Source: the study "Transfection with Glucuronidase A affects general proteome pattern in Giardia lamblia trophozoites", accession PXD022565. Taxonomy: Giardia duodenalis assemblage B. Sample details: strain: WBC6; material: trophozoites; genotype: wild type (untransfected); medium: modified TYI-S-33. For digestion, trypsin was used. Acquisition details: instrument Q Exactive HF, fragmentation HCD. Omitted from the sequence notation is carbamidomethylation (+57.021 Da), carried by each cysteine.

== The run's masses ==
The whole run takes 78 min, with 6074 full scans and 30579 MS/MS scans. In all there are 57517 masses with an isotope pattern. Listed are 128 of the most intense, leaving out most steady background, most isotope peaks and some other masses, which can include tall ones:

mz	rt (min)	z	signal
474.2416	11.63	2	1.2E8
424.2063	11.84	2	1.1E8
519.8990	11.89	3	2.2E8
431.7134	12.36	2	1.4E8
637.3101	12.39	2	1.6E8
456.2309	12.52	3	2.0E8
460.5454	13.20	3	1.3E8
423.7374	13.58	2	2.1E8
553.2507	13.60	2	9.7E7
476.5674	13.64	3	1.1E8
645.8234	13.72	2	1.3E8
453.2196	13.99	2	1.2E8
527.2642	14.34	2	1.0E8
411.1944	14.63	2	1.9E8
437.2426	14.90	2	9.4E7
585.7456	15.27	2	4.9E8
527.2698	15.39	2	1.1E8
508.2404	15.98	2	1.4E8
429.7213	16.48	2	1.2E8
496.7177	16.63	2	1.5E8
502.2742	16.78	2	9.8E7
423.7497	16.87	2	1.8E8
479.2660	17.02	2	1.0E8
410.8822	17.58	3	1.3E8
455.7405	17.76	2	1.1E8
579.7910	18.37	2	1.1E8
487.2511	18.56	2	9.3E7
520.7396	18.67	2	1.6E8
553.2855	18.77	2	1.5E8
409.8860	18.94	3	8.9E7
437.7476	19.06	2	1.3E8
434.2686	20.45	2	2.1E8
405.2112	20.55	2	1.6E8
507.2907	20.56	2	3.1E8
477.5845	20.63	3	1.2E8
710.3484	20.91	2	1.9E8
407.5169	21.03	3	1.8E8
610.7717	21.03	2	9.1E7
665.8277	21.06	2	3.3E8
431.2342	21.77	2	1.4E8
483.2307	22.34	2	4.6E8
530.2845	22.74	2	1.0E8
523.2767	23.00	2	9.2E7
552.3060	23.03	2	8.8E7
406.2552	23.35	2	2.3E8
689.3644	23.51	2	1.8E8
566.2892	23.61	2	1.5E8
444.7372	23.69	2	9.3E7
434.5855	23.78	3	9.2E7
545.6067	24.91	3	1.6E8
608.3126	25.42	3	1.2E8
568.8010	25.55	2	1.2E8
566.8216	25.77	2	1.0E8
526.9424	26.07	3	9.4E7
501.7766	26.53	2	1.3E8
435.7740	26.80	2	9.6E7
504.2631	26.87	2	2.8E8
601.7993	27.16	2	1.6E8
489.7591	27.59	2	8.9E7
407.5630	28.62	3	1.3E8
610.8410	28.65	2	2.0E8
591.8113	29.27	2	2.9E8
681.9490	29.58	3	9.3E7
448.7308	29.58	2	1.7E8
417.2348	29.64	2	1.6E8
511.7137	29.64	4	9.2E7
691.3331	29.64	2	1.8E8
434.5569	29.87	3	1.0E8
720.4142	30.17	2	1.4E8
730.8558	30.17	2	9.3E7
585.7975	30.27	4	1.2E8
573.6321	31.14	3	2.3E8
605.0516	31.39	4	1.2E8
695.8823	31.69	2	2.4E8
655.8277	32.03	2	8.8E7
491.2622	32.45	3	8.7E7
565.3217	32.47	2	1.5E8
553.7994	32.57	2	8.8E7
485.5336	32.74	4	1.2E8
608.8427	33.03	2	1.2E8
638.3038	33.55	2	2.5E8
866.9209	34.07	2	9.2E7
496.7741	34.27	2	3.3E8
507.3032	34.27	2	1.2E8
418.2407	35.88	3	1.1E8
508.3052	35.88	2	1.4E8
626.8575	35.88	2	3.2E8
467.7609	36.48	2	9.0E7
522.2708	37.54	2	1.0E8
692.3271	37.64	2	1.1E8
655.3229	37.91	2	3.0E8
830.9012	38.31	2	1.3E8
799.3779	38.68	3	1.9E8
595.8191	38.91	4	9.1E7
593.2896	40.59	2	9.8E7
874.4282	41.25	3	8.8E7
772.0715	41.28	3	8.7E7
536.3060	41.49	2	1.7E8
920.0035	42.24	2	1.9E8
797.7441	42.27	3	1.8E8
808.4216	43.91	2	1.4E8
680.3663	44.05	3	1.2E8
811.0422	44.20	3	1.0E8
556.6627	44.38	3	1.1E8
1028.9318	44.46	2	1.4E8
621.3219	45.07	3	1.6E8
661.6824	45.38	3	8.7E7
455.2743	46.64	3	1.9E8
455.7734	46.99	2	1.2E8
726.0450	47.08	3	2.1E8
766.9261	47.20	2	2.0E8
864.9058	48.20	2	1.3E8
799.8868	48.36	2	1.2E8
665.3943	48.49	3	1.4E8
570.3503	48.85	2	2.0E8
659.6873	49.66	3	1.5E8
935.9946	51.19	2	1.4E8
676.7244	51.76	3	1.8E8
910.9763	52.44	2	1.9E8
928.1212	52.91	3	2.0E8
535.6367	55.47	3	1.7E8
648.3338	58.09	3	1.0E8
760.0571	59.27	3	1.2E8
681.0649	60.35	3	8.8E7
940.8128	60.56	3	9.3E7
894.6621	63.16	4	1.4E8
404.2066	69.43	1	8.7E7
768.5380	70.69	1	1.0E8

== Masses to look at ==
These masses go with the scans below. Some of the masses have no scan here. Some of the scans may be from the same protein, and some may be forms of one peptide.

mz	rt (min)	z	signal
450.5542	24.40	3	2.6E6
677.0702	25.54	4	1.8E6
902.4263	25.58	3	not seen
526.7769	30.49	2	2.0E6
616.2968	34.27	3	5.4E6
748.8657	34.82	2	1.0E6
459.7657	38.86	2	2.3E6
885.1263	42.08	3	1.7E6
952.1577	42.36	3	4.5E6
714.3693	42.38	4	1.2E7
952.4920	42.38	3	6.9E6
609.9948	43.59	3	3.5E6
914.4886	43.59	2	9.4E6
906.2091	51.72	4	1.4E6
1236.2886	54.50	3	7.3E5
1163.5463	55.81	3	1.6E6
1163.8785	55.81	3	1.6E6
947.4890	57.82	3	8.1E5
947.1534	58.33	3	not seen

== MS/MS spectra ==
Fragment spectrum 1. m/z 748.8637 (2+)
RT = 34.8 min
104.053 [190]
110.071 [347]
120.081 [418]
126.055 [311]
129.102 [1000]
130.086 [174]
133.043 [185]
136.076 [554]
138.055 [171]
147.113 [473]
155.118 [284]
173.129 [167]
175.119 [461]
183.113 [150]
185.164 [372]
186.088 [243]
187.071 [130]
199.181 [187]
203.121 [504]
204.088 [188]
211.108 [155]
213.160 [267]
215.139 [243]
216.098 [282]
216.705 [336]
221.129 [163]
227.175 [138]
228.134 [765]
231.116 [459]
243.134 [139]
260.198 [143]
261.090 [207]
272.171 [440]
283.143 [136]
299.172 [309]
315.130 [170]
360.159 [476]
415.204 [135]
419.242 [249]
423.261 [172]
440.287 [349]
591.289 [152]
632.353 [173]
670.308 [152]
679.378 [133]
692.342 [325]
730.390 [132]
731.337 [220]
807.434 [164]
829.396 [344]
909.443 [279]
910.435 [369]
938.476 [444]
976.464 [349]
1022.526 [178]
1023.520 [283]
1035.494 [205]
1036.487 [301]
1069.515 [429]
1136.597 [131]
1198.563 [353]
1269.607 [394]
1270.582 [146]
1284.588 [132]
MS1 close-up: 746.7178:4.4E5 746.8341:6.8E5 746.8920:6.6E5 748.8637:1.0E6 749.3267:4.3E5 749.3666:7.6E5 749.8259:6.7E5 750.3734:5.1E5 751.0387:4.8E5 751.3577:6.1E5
Peak labels:
147.11  y1+ +K
260.20  y2+ +I
423.26  y3+ +Y
679.38  y6+ +NAA
807.43  y7+ +Q
938.48  y8+ +M
1069.52  y9+ +M
1198.56  y10+ +E
1269.61  y11+ +A
228.13  b2+ +IN
299.17  b3+ +A
129.10  y1-H2O+
130.09  y1-NH3+
211.11  b2-NH3+
315.13  internal-NAE
104.05  imm M
136.08  imm Y
Best candidate: INAEMMQNAAYIK
P(correct): 99%
Close rivals: none found
Probable co-eluting peptide: DADGYFHTGDLMR (2+, m/z 749.32): y1+ 175.12, b2+ 187.07, y3+ 419.24, y5+ 591.29, y6+ 692.34, y7+ 829.40, y8+ 976.46

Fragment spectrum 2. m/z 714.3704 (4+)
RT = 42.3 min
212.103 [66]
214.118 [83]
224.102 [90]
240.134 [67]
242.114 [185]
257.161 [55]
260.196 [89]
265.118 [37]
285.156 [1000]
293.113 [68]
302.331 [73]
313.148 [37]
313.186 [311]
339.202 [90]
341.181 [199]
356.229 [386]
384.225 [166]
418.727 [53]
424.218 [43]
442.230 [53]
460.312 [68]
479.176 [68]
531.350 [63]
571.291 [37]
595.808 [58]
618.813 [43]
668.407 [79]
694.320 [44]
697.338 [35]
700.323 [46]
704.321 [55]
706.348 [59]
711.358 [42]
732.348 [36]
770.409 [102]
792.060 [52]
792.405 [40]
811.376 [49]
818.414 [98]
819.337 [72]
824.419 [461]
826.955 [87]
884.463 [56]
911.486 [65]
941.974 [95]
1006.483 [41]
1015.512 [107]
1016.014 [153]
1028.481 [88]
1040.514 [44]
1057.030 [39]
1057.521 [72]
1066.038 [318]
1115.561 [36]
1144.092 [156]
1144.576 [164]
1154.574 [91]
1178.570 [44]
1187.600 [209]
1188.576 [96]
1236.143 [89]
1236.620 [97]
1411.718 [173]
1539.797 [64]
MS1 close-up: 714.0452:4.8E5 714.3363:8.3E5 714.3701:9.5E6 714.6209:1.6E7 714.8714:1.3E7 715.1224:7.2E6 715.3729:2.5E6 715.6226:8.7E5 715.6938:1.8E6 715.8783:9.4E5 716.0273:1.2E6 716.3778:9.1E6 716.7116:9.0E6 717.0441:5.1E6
Peak labels:
260.20  y2+ +LK
460.31  y4+ +SI
531.35  y5+ +A
668.41  y6+ +H
911.49  y8+ +NE
1154.57  y10+ +NE
1411.72  y13+ +GSL
706.35  y13++
1539.80  y14+ +K
770.41  y14++
826.96  y15++ +I
884.46  y16++ +D
941.97  y17++ +D
1015.51  y18++ +F
1066.04  y19++ +T
1115.56  y20++ +V
1144.09  y21++ +G
1187.60  y22++ +S
792.06  y22+++
1236.14  y23++ +P
824.42  y23+++
285.16  b3+ +VAN
384.23  b4+ +V
1057.03  y19-H2O++
1057.52  y19-NH3++
1178.57  y22-H2O++
257.16  a3+
356.23  a4+
214.12  internal-NV
224.10  internal-PSG-H2O
242.11  internal-PSG
341.18  internal-VPSG
442.23  internal-PSGVT
479.18  internal-TFDD
1016.01  y18++ 13C
Best candidate: VANVPSGVTFDDIKGSLNENEHASILK
P(correct): 99%
Close rivals: none found

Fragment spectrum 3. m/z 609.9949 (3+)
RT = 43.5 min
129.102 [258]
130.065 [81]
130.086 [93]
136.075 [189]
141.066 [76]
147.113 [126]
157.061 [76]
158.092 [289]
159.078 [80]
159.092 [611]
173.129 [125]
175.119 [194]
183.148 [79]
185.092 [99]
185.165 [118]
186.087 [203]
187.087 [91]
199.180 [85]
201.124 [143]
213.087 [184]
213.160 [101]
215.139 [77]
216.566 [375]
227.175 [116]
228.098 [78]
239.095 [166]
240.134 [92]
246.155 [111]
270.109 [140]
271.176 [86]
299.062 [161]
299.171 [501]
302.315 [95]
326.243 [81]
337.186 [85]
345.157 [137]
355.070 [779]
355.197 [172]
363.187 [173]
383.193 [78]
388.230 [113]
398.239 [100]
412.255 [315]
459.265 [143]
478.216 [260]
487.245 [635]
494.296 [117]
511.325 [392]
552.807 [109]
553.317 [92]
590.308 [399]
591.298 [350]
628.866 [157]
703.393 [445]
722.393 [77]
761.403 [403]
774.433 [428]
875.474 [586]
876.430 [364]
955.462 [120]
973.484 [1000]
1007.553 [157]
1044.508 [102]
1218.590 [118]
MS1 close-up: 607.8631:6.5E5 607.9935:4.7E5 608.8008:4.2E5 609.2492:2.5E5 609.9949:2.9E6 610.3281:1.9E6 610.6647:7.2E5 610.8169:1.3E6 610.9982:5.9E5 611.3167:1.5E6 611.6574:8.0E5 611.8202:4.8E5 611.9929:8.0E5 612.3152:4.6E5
Peak labels:
147.11  y1+ +K
363.19  y3+ +SE
478.22  y4+ +D
591.30  y5+ +I
761.40  y7+ +GI
876.43  y8+ +D
973.48  y9+ +P
487.25  y9++
1218.59  y12+ +SSA
186.09  b2+ +NA
299.17  b3+ +L
412.26  b4+ +L
511.33  b5+ +V
129.10  y1-H2O+
130.09  y1-NH3+
494.30  b5-NH3+
158.09  a2+
271.18  a3+
141.07  internal-SA-H2O
159.08  internal-SA
185.09  internal-PD-CO
185.17  internal-LV-CO
199.18  internal-LL-CO
213.09  internal-PD
213.16  internal-LV
227.18  internal-LL
270.11  internal-PDG
326.24  internal-LLV
383.19  internal-PDGI
Best candidate: NALLVVSSAPDGIIDSEK
P(correct): 99%
Close rivals: none found

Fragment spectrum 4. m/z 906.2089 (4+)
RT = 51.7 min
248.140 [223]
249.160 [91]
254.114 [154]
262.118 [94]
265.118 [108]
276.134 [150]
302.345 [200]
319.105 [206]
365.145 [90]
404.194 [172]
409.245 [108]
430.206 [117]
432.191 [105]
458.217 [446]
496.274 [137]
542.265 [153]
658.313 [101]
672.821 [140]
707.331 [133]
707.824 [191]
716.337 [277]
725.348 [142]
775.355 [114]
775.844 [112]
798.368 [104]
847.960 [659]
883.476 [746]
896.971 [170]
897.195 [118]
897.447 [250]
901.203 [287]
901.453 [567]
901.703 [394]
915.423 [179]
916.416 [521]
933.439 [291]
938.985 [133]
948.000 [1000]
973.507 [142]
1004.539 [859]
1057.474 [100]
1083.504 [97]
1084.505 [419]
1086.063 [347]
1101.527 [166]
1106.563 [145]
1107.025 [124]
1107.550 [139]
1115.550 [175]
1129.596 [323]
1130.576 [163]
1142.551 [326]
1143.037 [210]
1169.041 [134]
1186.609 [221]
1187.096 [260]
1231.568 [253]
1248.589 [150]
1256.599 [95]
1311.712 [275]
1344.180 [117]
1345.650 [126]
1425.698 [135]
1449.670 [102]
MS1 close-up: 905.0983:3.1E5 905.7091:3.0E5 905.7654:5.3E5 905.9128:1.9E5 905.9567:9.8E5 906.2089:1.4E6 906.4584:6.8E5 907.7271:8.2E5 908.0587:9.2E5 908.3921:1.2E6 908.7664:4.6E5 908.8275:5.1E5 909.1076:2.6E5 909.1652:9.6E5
Peak labels:
409.25  y3+ +YVK
496.27  y4+ +S
847.96  y15++
883.48  y16++ +A
948.00  y17++ +E
1004.54  y18++ +I
1086.06  y19++ +Y
1129.60  y20++ +S
1186.61  y21++ +N
1344.18  y24++ +PAF
1115.55  y30+++
276.13  b2+ +QF
933.44  b8+
1101.53  b10+ +PA
1248.59  b11+ +F
1449.67  b13+ +NS
725.35  b13++
938.99  y17-H2O++
915.42  b8-H2O+
916.42  b8-NH3+
458.22  b8-H2O++
1083.50  b10-H2O+
1084.51  b10-NH3+
542.27  b10-H2O++
1231.57  b11-NH3+
672.82  b12-H2O++
716.34  b13-H2O++
798.37  b14-NH3++
1130.58  b20-H2O++
248.14  a2+
901.20  parent-H2O++++
901.45  parent-NH3++++
262.12  internal-FN
365.15  internal-NSY
430.21  internal-ASDR
901.70  parent-NH3++++ 13C
Best candidate: QFASDRIDPAFNSYIEAPVRPGYESSLLSYVK as its M+2 isotope
P(correct): 90%
Close rivals: none found

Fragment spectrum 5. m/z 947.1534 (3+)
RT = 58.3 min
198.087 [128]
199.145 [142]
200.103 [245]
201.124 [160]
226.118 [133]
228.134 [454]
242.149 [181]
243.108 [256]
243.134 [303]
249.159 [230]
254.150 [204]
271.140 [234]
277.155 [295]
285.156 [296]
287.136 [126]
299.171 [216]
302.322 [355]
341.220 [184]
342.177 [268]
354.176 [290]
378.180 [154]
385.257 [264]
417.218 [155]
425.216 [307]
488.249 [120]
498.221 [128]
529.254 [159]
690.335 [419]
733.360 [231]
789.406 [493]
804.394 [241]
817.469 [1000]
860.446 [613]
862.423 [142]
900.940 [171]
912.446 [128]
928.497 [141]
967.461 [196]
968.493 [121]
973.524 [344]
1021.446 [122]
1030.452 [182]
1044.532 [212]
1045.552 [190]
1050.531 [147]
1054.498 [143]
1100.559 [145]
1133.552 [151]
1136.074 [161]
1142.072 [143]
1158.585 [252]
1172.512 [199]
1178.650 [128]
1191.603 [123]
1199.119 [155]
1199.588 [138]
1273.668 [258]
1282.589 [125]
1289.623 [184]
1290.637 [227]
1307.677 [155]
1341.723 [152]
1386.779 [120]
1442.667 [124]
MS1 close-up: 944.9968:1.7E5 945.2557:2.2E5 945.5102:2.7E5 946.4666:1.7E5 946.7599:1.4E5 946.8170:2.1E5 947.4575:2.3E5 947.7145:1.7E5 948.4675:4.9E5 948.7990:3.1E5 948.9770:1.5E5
Peak labels:
928.50  y8+
900.94  y16++
1050.53  y19++ +LAD
200.10  b2+ +AQ
271.14  b3+ +A
342.18  b4+ +A
Best candidate: AQAAVQAVLADDMALVLDDNSEPIGRR as its M+1 isotope
P(correct): 85%
Close rivals: none found

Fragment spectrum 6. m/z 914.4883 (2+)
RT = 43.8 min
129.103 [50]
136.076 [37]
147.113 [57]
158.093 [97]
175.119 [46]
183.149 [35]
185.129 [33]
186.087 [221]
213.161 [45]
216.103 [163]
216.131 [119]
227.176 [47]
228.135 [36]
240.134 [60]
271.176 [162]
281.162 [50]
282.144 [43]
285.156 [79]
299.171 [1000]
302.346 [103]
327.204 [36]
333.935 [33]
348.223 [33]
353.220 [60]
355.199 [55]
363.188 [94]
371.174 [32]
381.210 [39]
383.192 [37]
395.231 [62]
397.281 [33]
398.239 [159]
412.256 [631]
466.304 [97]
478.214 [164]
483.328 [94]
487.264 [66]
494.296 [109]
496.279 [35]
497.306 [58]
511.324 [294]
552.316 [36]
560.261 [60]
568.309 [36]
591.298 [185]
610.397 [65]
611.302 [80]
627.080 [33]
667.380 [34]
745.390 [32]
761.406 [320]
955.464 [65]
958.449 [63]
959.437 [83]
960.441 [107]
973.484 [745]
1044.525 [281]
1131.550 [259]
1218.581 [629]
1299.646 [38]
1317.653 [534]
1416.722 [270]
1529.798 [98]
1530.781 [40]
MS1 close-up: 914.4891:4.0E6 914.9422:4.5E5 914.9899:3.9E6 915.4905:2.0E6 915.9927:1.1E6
The same neutral mass as scan 3, at another charge and at about the same time. Recurring here: scan 3's b5+, y1+, y3+, y4+, y5+, y7+, y9+ and y12+.
Peak labels:
147.11  y1+ +K
363.19  y3+ +SE
478.21  y4+ +D
591.30  y5+ +I
761.41  y7+ +GI
973.48  y9+ +PD
1044.53  y10+ +A
1131.55  y11+ +S
1218.58  y12+ +S
1317.65  y13+ +V
1416.72  y14+ +V
1529.80  y15+ +L
186.09  b2+ +NA
299.17  b3+ +L
412.26  b4+ +L
511.32  b5+ +V
610.40  b6+ +V
129.10  y1-H2O+
1299.65  y13-H2O+
281.16  b3-H2O+
282.14  b3-NH3+
395.23  b4-NH3+
494.30  b5-NH3+
158.09  a2+
271.18  a3+
483.33  a5+
185.13  internal-AL
213.16  internal-LV
227.18  internal-LL
383.19  internal-PDGI
397.28  internal-ALLV
496.28  internal-PDGII
611.30  internal-PDGIID
Best candidate: NALLVVSSAPDGIIDSEK
P(correct): 99%
Close rivals: none found

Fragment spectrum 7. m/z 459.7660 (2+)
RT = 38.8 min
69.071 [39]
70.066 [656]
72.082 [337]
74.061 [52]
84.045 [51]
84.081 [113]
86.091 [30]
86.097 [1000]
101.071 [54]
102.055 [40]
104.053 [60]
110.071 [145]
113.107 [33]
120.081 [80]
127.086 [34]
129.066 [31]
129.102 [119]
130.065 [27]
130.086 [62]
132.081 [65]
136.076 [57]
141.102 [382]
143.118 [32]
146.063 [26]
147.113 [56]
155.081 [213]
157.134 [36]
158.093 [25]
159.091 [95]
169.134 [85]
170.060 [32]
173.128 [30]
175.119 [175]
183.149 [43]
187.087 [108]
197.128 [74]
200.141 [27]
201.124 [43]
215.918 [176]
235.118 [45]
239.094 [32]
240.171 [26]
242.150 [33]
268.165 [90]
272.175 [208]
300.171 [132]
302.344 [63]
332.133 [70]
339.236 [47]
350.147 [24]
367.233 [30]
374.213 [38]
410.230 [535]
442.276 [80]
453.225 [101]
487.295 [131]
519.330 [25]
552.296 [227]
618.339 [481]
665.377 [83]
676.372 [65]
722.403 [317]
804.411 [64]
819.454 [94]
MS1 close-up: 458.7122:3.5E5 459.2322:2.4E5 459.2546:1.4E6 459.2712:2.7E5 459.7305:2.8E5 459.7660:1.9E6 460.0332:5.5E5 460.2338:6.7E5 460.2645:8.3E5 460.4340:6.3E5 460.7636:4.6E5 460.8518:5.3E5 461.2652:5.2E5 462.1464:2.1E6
Peak labels:
175.12  y1+ +R
453.23  y3+ +FM
552.30  y4+ +V
665.38  y5+ +I
722.40  y6+ +G
819.45  y7+ +P
410.23  y7++
197.13  b2+ +VP
367.23  b4+ +GI
158.09  y1-NH3+
169.13  a2+
339.24  a4+
127.09  internal-PG-CO
155.08  internal-PG
268.17  internal-PGI
70.07  imm P
72.08  imm V
86.10  imm L/I
104.05  imm M
120.08  imm F
Best candidate: VPGIVFMR
P(correct): 99%
Close rivals: none found

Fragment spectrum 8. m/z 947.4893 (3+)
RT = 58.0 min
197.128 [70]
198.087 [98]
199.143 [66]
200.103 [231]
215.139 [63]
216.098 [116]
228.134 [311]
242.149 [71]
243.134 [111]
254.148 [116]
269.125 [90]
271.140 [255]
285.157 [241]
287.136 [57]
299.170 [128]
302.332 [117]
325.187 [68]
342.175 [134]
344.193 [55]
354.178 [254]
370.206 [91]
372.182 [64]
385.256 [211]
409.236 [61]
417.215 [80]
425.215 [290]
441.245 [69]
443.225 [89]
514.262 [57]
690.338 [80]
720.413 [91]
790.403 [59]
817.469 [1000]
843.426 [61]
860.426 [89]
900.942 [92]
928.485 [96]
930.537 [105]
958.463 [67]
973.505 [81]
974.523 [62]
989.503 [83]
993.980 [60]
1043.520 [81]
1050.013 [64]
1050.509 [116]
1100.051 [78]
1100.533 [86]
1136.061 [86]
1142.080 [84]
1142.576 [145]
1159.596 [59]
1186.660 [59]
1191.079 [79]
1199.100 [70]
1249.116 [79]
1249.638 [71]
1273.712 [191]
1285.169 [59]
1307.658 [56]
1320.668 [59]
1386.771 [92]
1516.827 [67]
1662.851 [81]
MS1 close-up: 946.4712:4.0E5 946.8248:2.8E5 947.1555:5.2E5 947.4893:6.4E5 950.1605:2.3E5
Peak labels:
928.49  y8+
1043.52  y9+ +D
843.43  y15++
900.94  y16++ +D
958.46  y17++ +D
993.98  y18++ +A
1050.51  y19++ +L
1100.05  y20++ +V
1249.12  y23++ +VQA
200.10  b2+ +AQ
271.14  b3+ +A
342.18  b4+ +A
441.25  b5+ +V
1191.08  y22-NH3++
1662.85  b17-H2O+
242.15  internal-AAV
299.17  internal-AVQ
370.21  internal-QAAV
Best candidate: AQAAVQAVLADDMALVLDDNSEPIGRR as its M+2 isotope
P(correct): 90%
Close rivals: none found

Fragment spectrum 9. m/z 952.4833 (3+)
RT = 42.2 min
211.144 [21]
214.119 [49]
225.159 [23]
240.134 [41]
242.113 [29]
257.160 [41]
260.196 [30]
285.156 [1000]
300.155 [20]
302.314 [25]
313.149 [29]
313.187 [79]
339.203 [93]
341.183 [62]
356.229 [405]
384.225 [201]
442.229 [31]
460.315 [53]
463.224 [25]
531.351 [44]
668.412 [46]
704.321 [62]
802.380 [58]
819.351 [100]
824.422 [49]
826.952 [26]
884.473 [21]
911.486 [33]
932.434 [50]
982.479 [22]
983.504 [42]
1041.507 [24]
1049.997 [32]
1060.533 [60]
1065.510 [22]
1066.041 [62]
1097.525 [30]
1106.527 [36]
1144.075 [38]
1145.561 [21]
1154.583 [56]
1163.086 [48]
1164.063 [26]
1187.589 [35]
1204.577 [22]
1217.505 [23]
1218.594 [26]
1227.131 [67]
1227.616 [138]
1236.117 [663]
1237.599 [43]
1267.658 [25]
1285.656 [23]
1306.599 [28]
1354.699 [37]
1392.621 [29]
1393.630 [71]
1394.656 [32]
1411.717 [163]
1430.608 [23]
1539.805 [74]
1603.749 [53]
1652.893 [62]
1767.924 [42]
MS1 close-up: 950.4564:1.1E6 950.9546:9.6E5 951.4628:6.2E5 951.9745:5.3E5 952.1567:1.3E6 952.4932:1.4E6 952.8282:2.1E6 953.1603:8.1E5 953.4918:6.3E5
Peak labels:
260.20  y2+ +LK
460.32  y4+ +SI
531.35  y5+ +A
668.41  y6+ +H
911.49  y8+ +NE
1154.58  y10+ +NE
1267.66  y11+ +L
1354.70  y12+ +S
1411.72  y13+ +G
1539.81  y14+ +K
1652.89  y15+ +I
826.95  y15++
1767.92  y16+ +D
884.47  y16++
1066.04  y19++ +TFD
1144.08  y21++ +GV
1187.59  y22++ +S
1236.12  y23++ +P
1285.66  y24++ +V
285.16  b3+ +VAN
384.23  b4+ +V
1227.13  y23-H2O++
1227.62  y23-NH3++
257.16  a3+
356.23  a4+
214.12  internal-NV
242.11  internal-PSG
341.18  internal-VPSG
442.23  internal-PSGVT
Best candidate: VANVPSGVTFDDIKGSLNENEHASILK as its M+1 isotope
P(correct): 90%
Close rivals: none found

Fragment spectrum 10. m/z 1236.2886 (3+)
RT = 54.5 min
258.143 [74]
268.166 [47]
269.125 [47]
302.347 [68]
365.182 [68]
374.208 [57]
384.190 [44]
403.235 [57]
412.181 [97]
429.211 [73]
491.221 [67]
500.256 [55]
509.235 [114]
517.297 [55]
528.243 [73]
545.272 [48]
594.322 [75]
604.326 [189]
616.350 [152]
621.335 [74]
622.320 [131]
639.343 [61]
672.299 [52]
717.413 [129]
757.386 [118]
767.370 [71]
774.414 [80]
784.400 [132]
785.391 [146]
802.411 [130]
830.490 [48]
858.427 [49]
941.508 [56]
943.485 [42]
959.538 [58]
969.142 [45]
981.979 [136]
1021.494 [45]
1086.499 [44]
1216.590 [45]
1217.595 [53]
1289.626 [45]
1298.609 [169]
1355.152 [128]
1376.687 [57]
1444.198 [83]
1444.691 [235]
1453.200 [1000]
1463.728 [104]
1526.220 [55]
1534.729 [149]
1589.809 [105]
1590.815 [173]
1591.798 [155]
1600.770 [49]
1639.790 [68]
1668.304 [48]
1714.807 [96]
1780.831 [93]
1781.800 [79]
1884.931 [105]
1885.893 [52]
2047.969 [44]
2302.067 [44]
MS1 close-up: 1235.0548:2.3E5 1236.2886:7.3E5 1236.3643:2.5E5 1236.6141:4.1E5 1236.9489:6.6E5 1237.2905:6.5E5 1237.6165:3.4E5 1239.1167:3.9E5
Peak labels:
517.30  y4+
604.33  y5+ +S
717.41  y6+ +L
830.49  y7+ +I
959.54  y8+ +E
1376.69  y12+
1463.73  y13+ +S
1600.77  y14+ +H
1714.81  y15+ +N
1884.93  y17+ +GI
2047.97  y18+ +Y
1298.61  y23++
1355.15  y24++ +L
1453.20  y26++ +PV
1534.73  y27++ +Y
1639.79  y29++ +PL
1668.30  y30++ +G
258.14  b3+ +SGI
429.21  b5+ +NG
639.34  b7+ +PL
802.41  b8+ +Y
1780.83  b33++
1289.63  y23-H2O++
1444.20  y26-H2O++
1444.69  y26-NH3++
1526.22  y27-NH3++
412.18  b5-NH3+
509.24  b6-NH3+
621.34  b7-H2O+
622.32  b7-NH3+
784.40  b8-H2O+
785.39  b8-NH3+
774.41  a8+
268.17  internal-GPL
269.13  internal-NGP
374.21  internal-PLY
Best candidate: SGINGPLYPVLGNTEFYGINHSSSNEEILSQIEK
P(correct): 90%
Close rivals: none found

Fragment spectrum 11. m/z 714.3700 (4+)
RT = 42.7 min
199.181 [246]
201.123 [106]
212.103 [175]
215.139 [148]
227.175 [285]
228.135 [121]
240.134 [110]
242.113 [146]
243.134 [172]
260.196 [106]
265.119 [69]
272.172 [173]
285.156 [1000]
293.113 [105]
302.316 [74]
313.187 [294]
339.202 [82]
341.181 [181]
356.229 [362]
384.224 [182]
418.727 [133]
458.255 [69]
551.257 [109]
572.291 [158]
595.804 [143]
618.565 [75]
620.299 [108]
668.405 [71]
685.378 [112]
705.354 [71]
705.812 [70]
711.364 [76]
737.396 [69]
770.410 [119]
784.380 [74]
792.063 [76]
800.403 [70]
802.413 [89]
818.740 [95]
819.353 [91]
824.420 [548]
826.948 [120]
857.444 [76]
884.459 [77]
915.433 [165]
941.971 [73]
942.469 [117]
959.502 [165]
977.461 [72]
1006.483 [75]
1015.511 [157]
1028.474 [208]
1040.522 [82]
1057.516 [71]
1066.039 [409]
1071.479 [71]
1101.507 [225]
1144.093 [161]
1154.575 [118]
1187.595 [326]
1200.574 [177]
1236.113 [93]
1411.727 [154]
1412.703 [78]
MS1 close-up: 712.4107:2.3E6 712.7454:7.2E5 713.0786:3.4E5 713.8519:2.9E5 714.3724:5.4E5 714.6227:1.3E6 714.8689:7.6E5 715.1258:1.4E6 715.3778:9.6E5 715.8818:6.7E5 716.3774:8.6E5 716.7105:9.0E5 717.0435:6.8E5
Same precursor as scan 2 and at about the same time. The peaks in common include scan 2's y16++, y17++, y18++, y19++, y21++, y22++, y22+++ and y23+++.
Peak labels:
260.20  y2+ +LK
668.41  y6+
1040.52  y9+ +ENE
1154.58  y10+ +N
1411.73  y13+ +GSL
770.41  y14++ +K
826.95  y15++ +I
884.46  y16++ +D
941.97  y17++ +D
1015.51  y18++ +F
1066.04  y19++ +T
1144.09  y21++ +GV
1187.60  y22++ +S
792.06  y22+++
1236.11  y23++ +P
824.42  y23+++
857.44  y24+++ +V
285.16  b3+ +VAN
384.22  b4+ +V
1057.52  y19-NH3++
356.23  a4+
199.18  internal-IL-CO
201.12  internal-VT
227.18  internal-IL
228.14  internal-LN
242.11  internal-PSG
341.18  internal-VPSG
942.47  y17++ 13C
Best candidate: VANVPSGVTFDDIKGSLNENEHASILK
P(correct): 99%
Close rivals: none found

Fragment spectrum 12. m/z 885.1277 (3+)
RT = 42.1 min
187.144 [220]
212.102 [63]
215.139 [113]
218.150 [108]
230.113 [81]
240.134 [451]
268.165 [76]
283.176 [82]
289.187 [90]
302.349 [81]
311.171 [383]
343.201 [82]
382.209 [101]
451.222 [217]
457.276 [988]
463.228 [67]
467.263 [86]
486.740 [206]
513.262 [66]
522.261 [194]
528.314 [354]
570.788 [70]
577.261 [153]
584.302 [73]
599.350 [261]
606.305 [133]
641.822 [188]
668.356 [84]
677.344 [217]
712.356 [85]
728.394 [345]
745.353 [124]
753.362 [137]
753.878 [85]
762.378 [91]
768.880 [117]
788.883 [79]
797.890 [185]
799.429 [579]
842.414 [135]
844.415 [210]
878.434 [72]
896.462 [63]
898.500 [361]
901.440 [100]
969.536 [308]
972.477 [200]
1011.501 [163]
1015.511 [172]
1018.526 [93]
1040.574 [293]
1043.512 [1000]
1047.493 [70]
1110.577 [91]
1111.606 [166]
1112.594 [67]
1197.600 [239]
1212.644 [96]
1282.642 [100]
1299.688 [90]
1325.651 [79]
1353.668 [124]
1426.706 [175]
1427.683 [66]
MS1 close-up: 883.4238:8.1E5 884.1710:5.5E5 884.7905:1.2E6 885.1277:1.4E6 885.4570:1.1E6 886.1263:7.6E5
Peak labels:
218.15  y2+ +AK
289.19  y3+ +A
457.28  y5+ +PA
528.31  y6+ +A
599.35  y7+ +A
728.39  y8+ +E
799.43  y9+ +A
898.50  y10+ +V
969.54  y11+ +A
1040.57  y12+ +A
1111.61  y13+ +A
1212.64  y14+ +T
1299.69  y15+ +S
577.26  b5+
745.35  b7+ +PA
844.42  b8+ +V
901.44  b9+ +G
451.22  b9++
972.48  b10+ +A
486.74  b10++
1043.51  b11+ +A
522.26  b11++
570.79  b12++ +P
606.31  b13++ +A
1282.64  b14+ +A
641.82  b14++
1353.67  b15+ +A
677.34  b15++
842.41  b19++
343.20  y4-NH3+
896.46  y22-NH3++
762.38  b17-H2O++
797.89  b18-H2O++
1015.51  a11+
212.10  internal-AAS-H2O
230.11  internal-AAS
240.13  internal-AAP
268.17  internal-PAV
311.17  internal-AAPA
467.26  internal-PAVGAA
Best candidate: RMASMPAVGAAPAAASTAAAVAEAAPAAAK as its M+1 isotope
P(correct): 99%
Close rivals: none found

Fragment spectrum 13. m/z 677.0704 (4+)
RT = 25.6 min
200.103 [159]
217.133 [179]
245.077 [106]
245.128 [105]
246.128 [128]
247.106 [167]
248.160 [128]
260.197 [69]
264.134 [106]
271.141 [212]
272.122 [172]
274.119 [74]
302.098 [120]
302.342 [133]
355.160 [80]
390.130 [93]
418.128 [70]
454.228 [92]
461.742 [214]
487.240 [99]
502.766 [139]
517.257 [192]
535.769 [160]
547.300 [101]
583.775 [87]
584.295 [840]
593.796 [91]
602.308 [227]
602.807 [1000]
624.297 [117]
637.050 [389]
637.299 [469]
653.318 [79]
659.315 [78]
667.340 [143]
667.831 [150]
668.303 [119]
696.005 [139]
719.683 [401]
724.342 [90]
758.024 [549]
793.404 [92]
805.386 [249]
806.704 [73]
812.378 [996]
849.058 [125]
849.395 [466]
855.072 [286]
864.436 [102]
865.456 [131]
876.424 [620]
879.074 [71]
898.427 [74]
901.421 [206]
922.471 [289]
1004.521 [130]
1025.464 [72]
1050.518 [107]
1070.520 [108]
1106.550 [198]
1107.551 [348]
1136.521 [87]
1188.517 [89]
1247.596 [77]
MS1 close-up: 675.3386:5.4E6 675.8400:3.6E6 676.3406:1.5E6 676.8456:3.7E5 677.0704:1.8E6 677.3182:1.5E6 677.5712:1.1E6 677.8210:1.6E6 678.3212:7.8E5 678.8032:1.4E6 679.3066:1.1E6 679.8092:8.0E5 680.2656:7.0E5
Peak labels:
547.30  y4+
805.39  y6+ +EE
876.42  y7+ +A
1004.52  y8+ +K
502.77  y8++
1247.60  y10+ +NE
624.30  y10++
724.34  y12++ +AE
901.42  y16++
653.32  y17+++ +R
696.01  y18+++ +Q
719.68  y19+++ +A
1136.52  y20++ +D
758.02  y20+++
812.38  y21+++ +Y
855.07  y22+++ +Q
271.14  b3+ +AAQ
806.70  b22+++
659.32  y5-NH3+
1070.52  y19-NH3++
355.16  internal-PAGE
Best candidate: AAQYDAQRPAGEAENEKAEEQMLR
P(correct): 99%
Close rivals: none found

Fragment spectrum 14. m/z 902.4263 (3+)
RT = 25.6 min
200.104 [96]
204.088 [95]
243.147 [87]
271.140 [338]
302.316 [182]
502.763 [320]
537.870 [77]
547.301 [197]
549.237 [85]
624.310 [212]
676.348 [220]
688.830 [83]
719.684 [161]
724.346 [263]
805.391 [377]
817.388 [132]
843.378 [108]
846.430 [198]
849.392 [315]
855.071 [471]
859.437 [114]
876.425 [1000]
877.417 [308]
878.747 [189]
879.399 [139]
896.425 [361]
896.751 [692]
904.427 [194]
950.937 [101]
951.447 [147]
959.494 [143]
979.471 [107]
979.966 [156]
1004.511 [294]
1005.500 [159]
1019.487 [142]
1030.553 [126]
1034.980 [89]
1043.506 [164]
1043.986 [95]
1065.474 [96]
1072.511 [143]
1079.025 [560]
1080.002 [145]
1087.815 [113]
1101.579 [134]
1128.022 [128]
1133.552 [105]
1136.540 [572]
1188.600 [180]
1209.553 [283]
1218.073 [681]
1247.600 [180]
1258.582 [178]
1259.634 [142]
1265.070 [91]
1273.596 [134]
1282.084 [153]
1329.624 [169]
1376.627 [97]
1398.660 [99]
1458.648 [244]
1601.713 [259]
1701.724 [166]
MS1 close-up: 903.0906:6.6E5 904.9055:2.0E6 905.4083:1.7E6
Same neutral mass as scan 13, at another charge and at about the same time. Shared peaks include scan 13's y7+, y8+, y8++, y10+, y10++, y12++, y20++ and y22+++.
Peak labels:
547.30  y4+
676.35  y5+ +E
805.39  y6+ +E
876.43  y7+ +A
1004.51  y8+ +K
502.76  y8++
1133.55  y9+ +E
1247.60  y10+ +N
624.31  y10++
1376.63  y11+ +E
688.83  y11++
724.35  y12++ +A
817.39  y14++ +GE
979.47  y17++ +RPA
1043.51  y18++ +Q
1079.03  y19++ +A
1136.54  y20++ +D
1218.07  y21++ +Y
1282.08  y22++ +Q
855.07  y22+++
878.75  y23+++ +A
271.14  b3+ +AAQ
549.24  b5+ +YD
904.43  b8+ +AQR
1072.51  b10+ +PA
1258.58  b12+ +GE
1329.62  b13+ +A
1458.65  b14+ +E
1701.72  b16+ +NE
950.94  b18++ +KA
1080.00  b20++ +EE
1209.55  b22++ +QM
1034.98  y18-NH3++
1128.02  y20-NH3++
1273.60  y22-NH3++
243.15  a3+
896.43  parent-H2O+++
896.75  parent-NH3+++
200.10  internal-AQ
979.97  y17++ 13C
Best candidate: AAQYDAQRPAGEAENEKAEEQMLR
P(correct): 99%
Close rivals: none found

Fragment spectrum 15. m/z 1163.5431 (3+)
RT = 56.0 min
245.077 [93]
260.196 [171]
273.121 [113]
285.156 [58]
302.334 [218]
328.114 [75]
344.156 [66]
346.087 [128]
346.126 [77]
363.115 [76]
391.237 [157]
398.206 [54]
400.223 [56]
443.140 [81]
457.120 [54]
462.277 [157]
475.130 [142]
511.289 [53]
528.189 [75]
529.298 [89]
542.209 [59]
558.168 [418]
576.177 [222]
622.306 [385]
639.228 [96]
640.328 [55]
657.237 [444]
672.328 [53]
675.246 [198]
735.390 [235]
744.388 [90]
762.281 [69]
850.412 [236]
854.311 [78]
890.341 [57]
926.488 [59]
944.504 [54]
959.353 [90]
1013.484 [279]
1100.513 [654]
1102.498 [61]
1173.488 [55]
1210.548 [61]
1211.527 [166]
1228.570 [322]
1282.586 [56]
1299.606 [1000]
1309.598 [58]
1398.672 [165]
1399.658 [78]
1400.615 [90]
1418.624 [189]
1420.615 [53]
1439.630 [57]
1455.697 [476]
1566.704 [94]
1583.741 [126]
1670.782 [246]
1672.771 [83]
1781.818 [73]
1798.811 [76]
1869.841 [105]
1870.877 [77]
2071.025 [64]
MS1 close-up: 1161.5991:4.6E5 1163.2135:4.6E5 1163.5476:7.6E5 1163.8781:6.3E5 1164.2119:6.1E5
Peak labels:
260.20  y2+ +IK
391.24  y3+ +M
462.28  y4+ +A
622.31  y5+ +C
735.39  y6+ +I
850.41  y7+ +D
1013.48  y8+ +Y
1100.51  y9+ +S
1228.57  y10+ +Q
1299.61  y11+ +A
1398.67  y12+ +V
1455.70  y13+ +G
1583.74  y14+ +Q
1670.78  y15+ +S
346.09  b3+ +DDD
475.13  b4+ +E
576.18  b5+ +T
675.25  b6+ +V
762.28  b7+ +S
890.34  b8+ +Q
1418.62  b13+
1210.55  y10-H2O+
1211.53  y10-NH3+
1282.59  y11-NH3+
1781.82  y16-NH3+
457.12  b4-H2O+
558.17  b5-H2O+
657.24  b6-H2O+
959.35  b9-H2O+
1173.49  b11-H2O+
1400.62  b13-H2O+
1672.77  b16-NH3+
245.08  internal-DE
273.12  internal-SQG
285.16  internal-QGV
328.11  internal-DET-H2O
344.16  internal-QSQ
346.13  internal-DET
363.12  internal-CAM
Best candidate: DDDETVSQSLTNLSLAQSQGVAQSYDICAMIK as its M+1 isotope
P(correct): 90%
Close rivals: DDDETVSQSLTNLSLAQ(+0.98)SQGVAQSYDICAMIK (10%)

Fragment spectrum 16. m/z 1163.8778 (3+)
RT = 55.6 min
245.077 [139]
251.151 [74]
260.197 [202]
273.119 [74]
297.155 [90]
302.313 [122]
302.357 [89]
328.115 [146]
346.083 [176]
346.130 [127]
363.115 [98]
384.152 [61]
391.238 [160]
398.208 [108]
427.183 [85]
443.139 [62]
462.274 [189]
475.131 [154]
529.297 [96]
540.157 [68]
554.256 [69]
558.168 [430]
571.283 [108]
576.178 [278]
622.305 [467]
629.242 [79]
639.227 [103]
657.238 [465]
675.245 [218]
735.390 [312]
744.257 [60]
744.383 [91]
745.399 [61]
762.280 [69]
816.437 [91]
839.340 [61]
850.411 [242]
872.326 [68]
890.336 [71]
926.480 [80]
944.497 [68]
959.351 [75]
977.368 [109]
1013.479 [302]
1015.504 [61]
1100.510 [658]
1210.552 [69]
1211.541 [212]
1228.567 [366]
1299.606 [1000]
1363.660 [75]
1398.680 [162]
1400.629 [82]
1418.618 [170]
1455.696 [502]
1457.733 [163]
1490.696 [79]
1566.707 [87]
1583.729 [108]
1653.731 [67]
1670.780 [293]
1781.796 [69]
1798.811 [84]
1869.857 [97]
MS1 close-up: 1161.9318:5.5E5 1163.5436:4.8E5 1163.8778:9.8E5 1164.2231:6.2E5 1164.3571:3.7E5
Peak labels:
260.20  y2+ +IK
391.24  y3+ +M
462.27  y4+ +A
622.31  y5+ +C
735.39  y6+ +I
850.41  y7+ +D
1013.48  y8+ +Y
1100.51  y9+ +S
1228.57  y10+ +Q
1299.61  y11+ +A
1398.68  y12+ +V
1455.70  y13+ +G
1670.78  y15+ +SQ
346.08  b3+ +DDD
475.13  b4+ +E
576.18  b5+ +T
675.25  b6+ +V
762.28  b7+ +S
890.34  b8+ +Q
977.37  b9+ +S
1418.62  b13+
1210.55  y10-H2O+
1211.54  y10-NH3+
558.17  b5-H2O+
657.24  b6-H2O+
872.33  b8-H2O+
959.35  b9-H2O+
1400.63  b13-H2O+
245.08  internal-DE
273.12  internal-SQG
363.12  internal-CAM
Best candidate: DDDETVSQSLTNLSLAQSQGVAQSYDICAMIK as its M+2 isotope
P(correct): 95%
Close rivals: none found

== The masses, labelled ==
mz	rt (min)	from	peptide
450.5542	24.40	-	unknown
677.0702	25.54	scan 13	AAQYDAQRPAGEAENEKAEEQMLR
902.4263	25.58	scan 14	AAQYDAQRPAGEAENEKAEEQMLR
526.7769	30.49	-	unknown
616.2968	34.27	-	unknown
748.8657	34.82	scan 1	INAEMMQNAAYIK
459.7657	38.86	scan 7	VPGIVFMR
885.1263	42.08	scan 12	RMASMPAVGAAPAAASTAAAVAEAAPAAAK as its M+1 isotope
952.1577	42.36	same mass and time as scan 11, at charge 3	VANVPSGVTFDDIKGSLNENEHASILK
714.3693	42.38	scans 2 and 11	VANVPSGVTFDDIKGSLNENEHASILK
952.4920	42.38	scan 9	VANVPSGVTFDDIKGSLNENEHASILK as its M+1 isotope
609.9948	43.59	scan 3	NALLVVSSAPDGIIDSEK
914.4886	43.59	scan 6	NALLVVSSAPDGIIDSEK
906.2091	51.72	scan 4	QFASDRIDPAFNSYIEAPVRPGYESSLLSYVK as its M+2 isotope
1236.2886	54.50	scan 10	SGINGPLYPVLGNTEFYGINHSSSNEEILSQIEK
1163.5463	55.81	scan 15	DDDETVSQSLTNLSLAQSQGVAQSYDICAMIK as its M+1 isotope
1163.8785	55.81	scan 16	DDDETVSQSLTNLSLAQSQGVAQSYDICAMIK as its M+2 isotope
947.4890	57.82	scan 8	AQAAVQAVLADDMALVLDDNSEPIGRR as its M+2 isotope
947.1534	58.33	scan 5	AQAAVQAVLADDMALVLDDNSEPIGRR as its M+1 isotope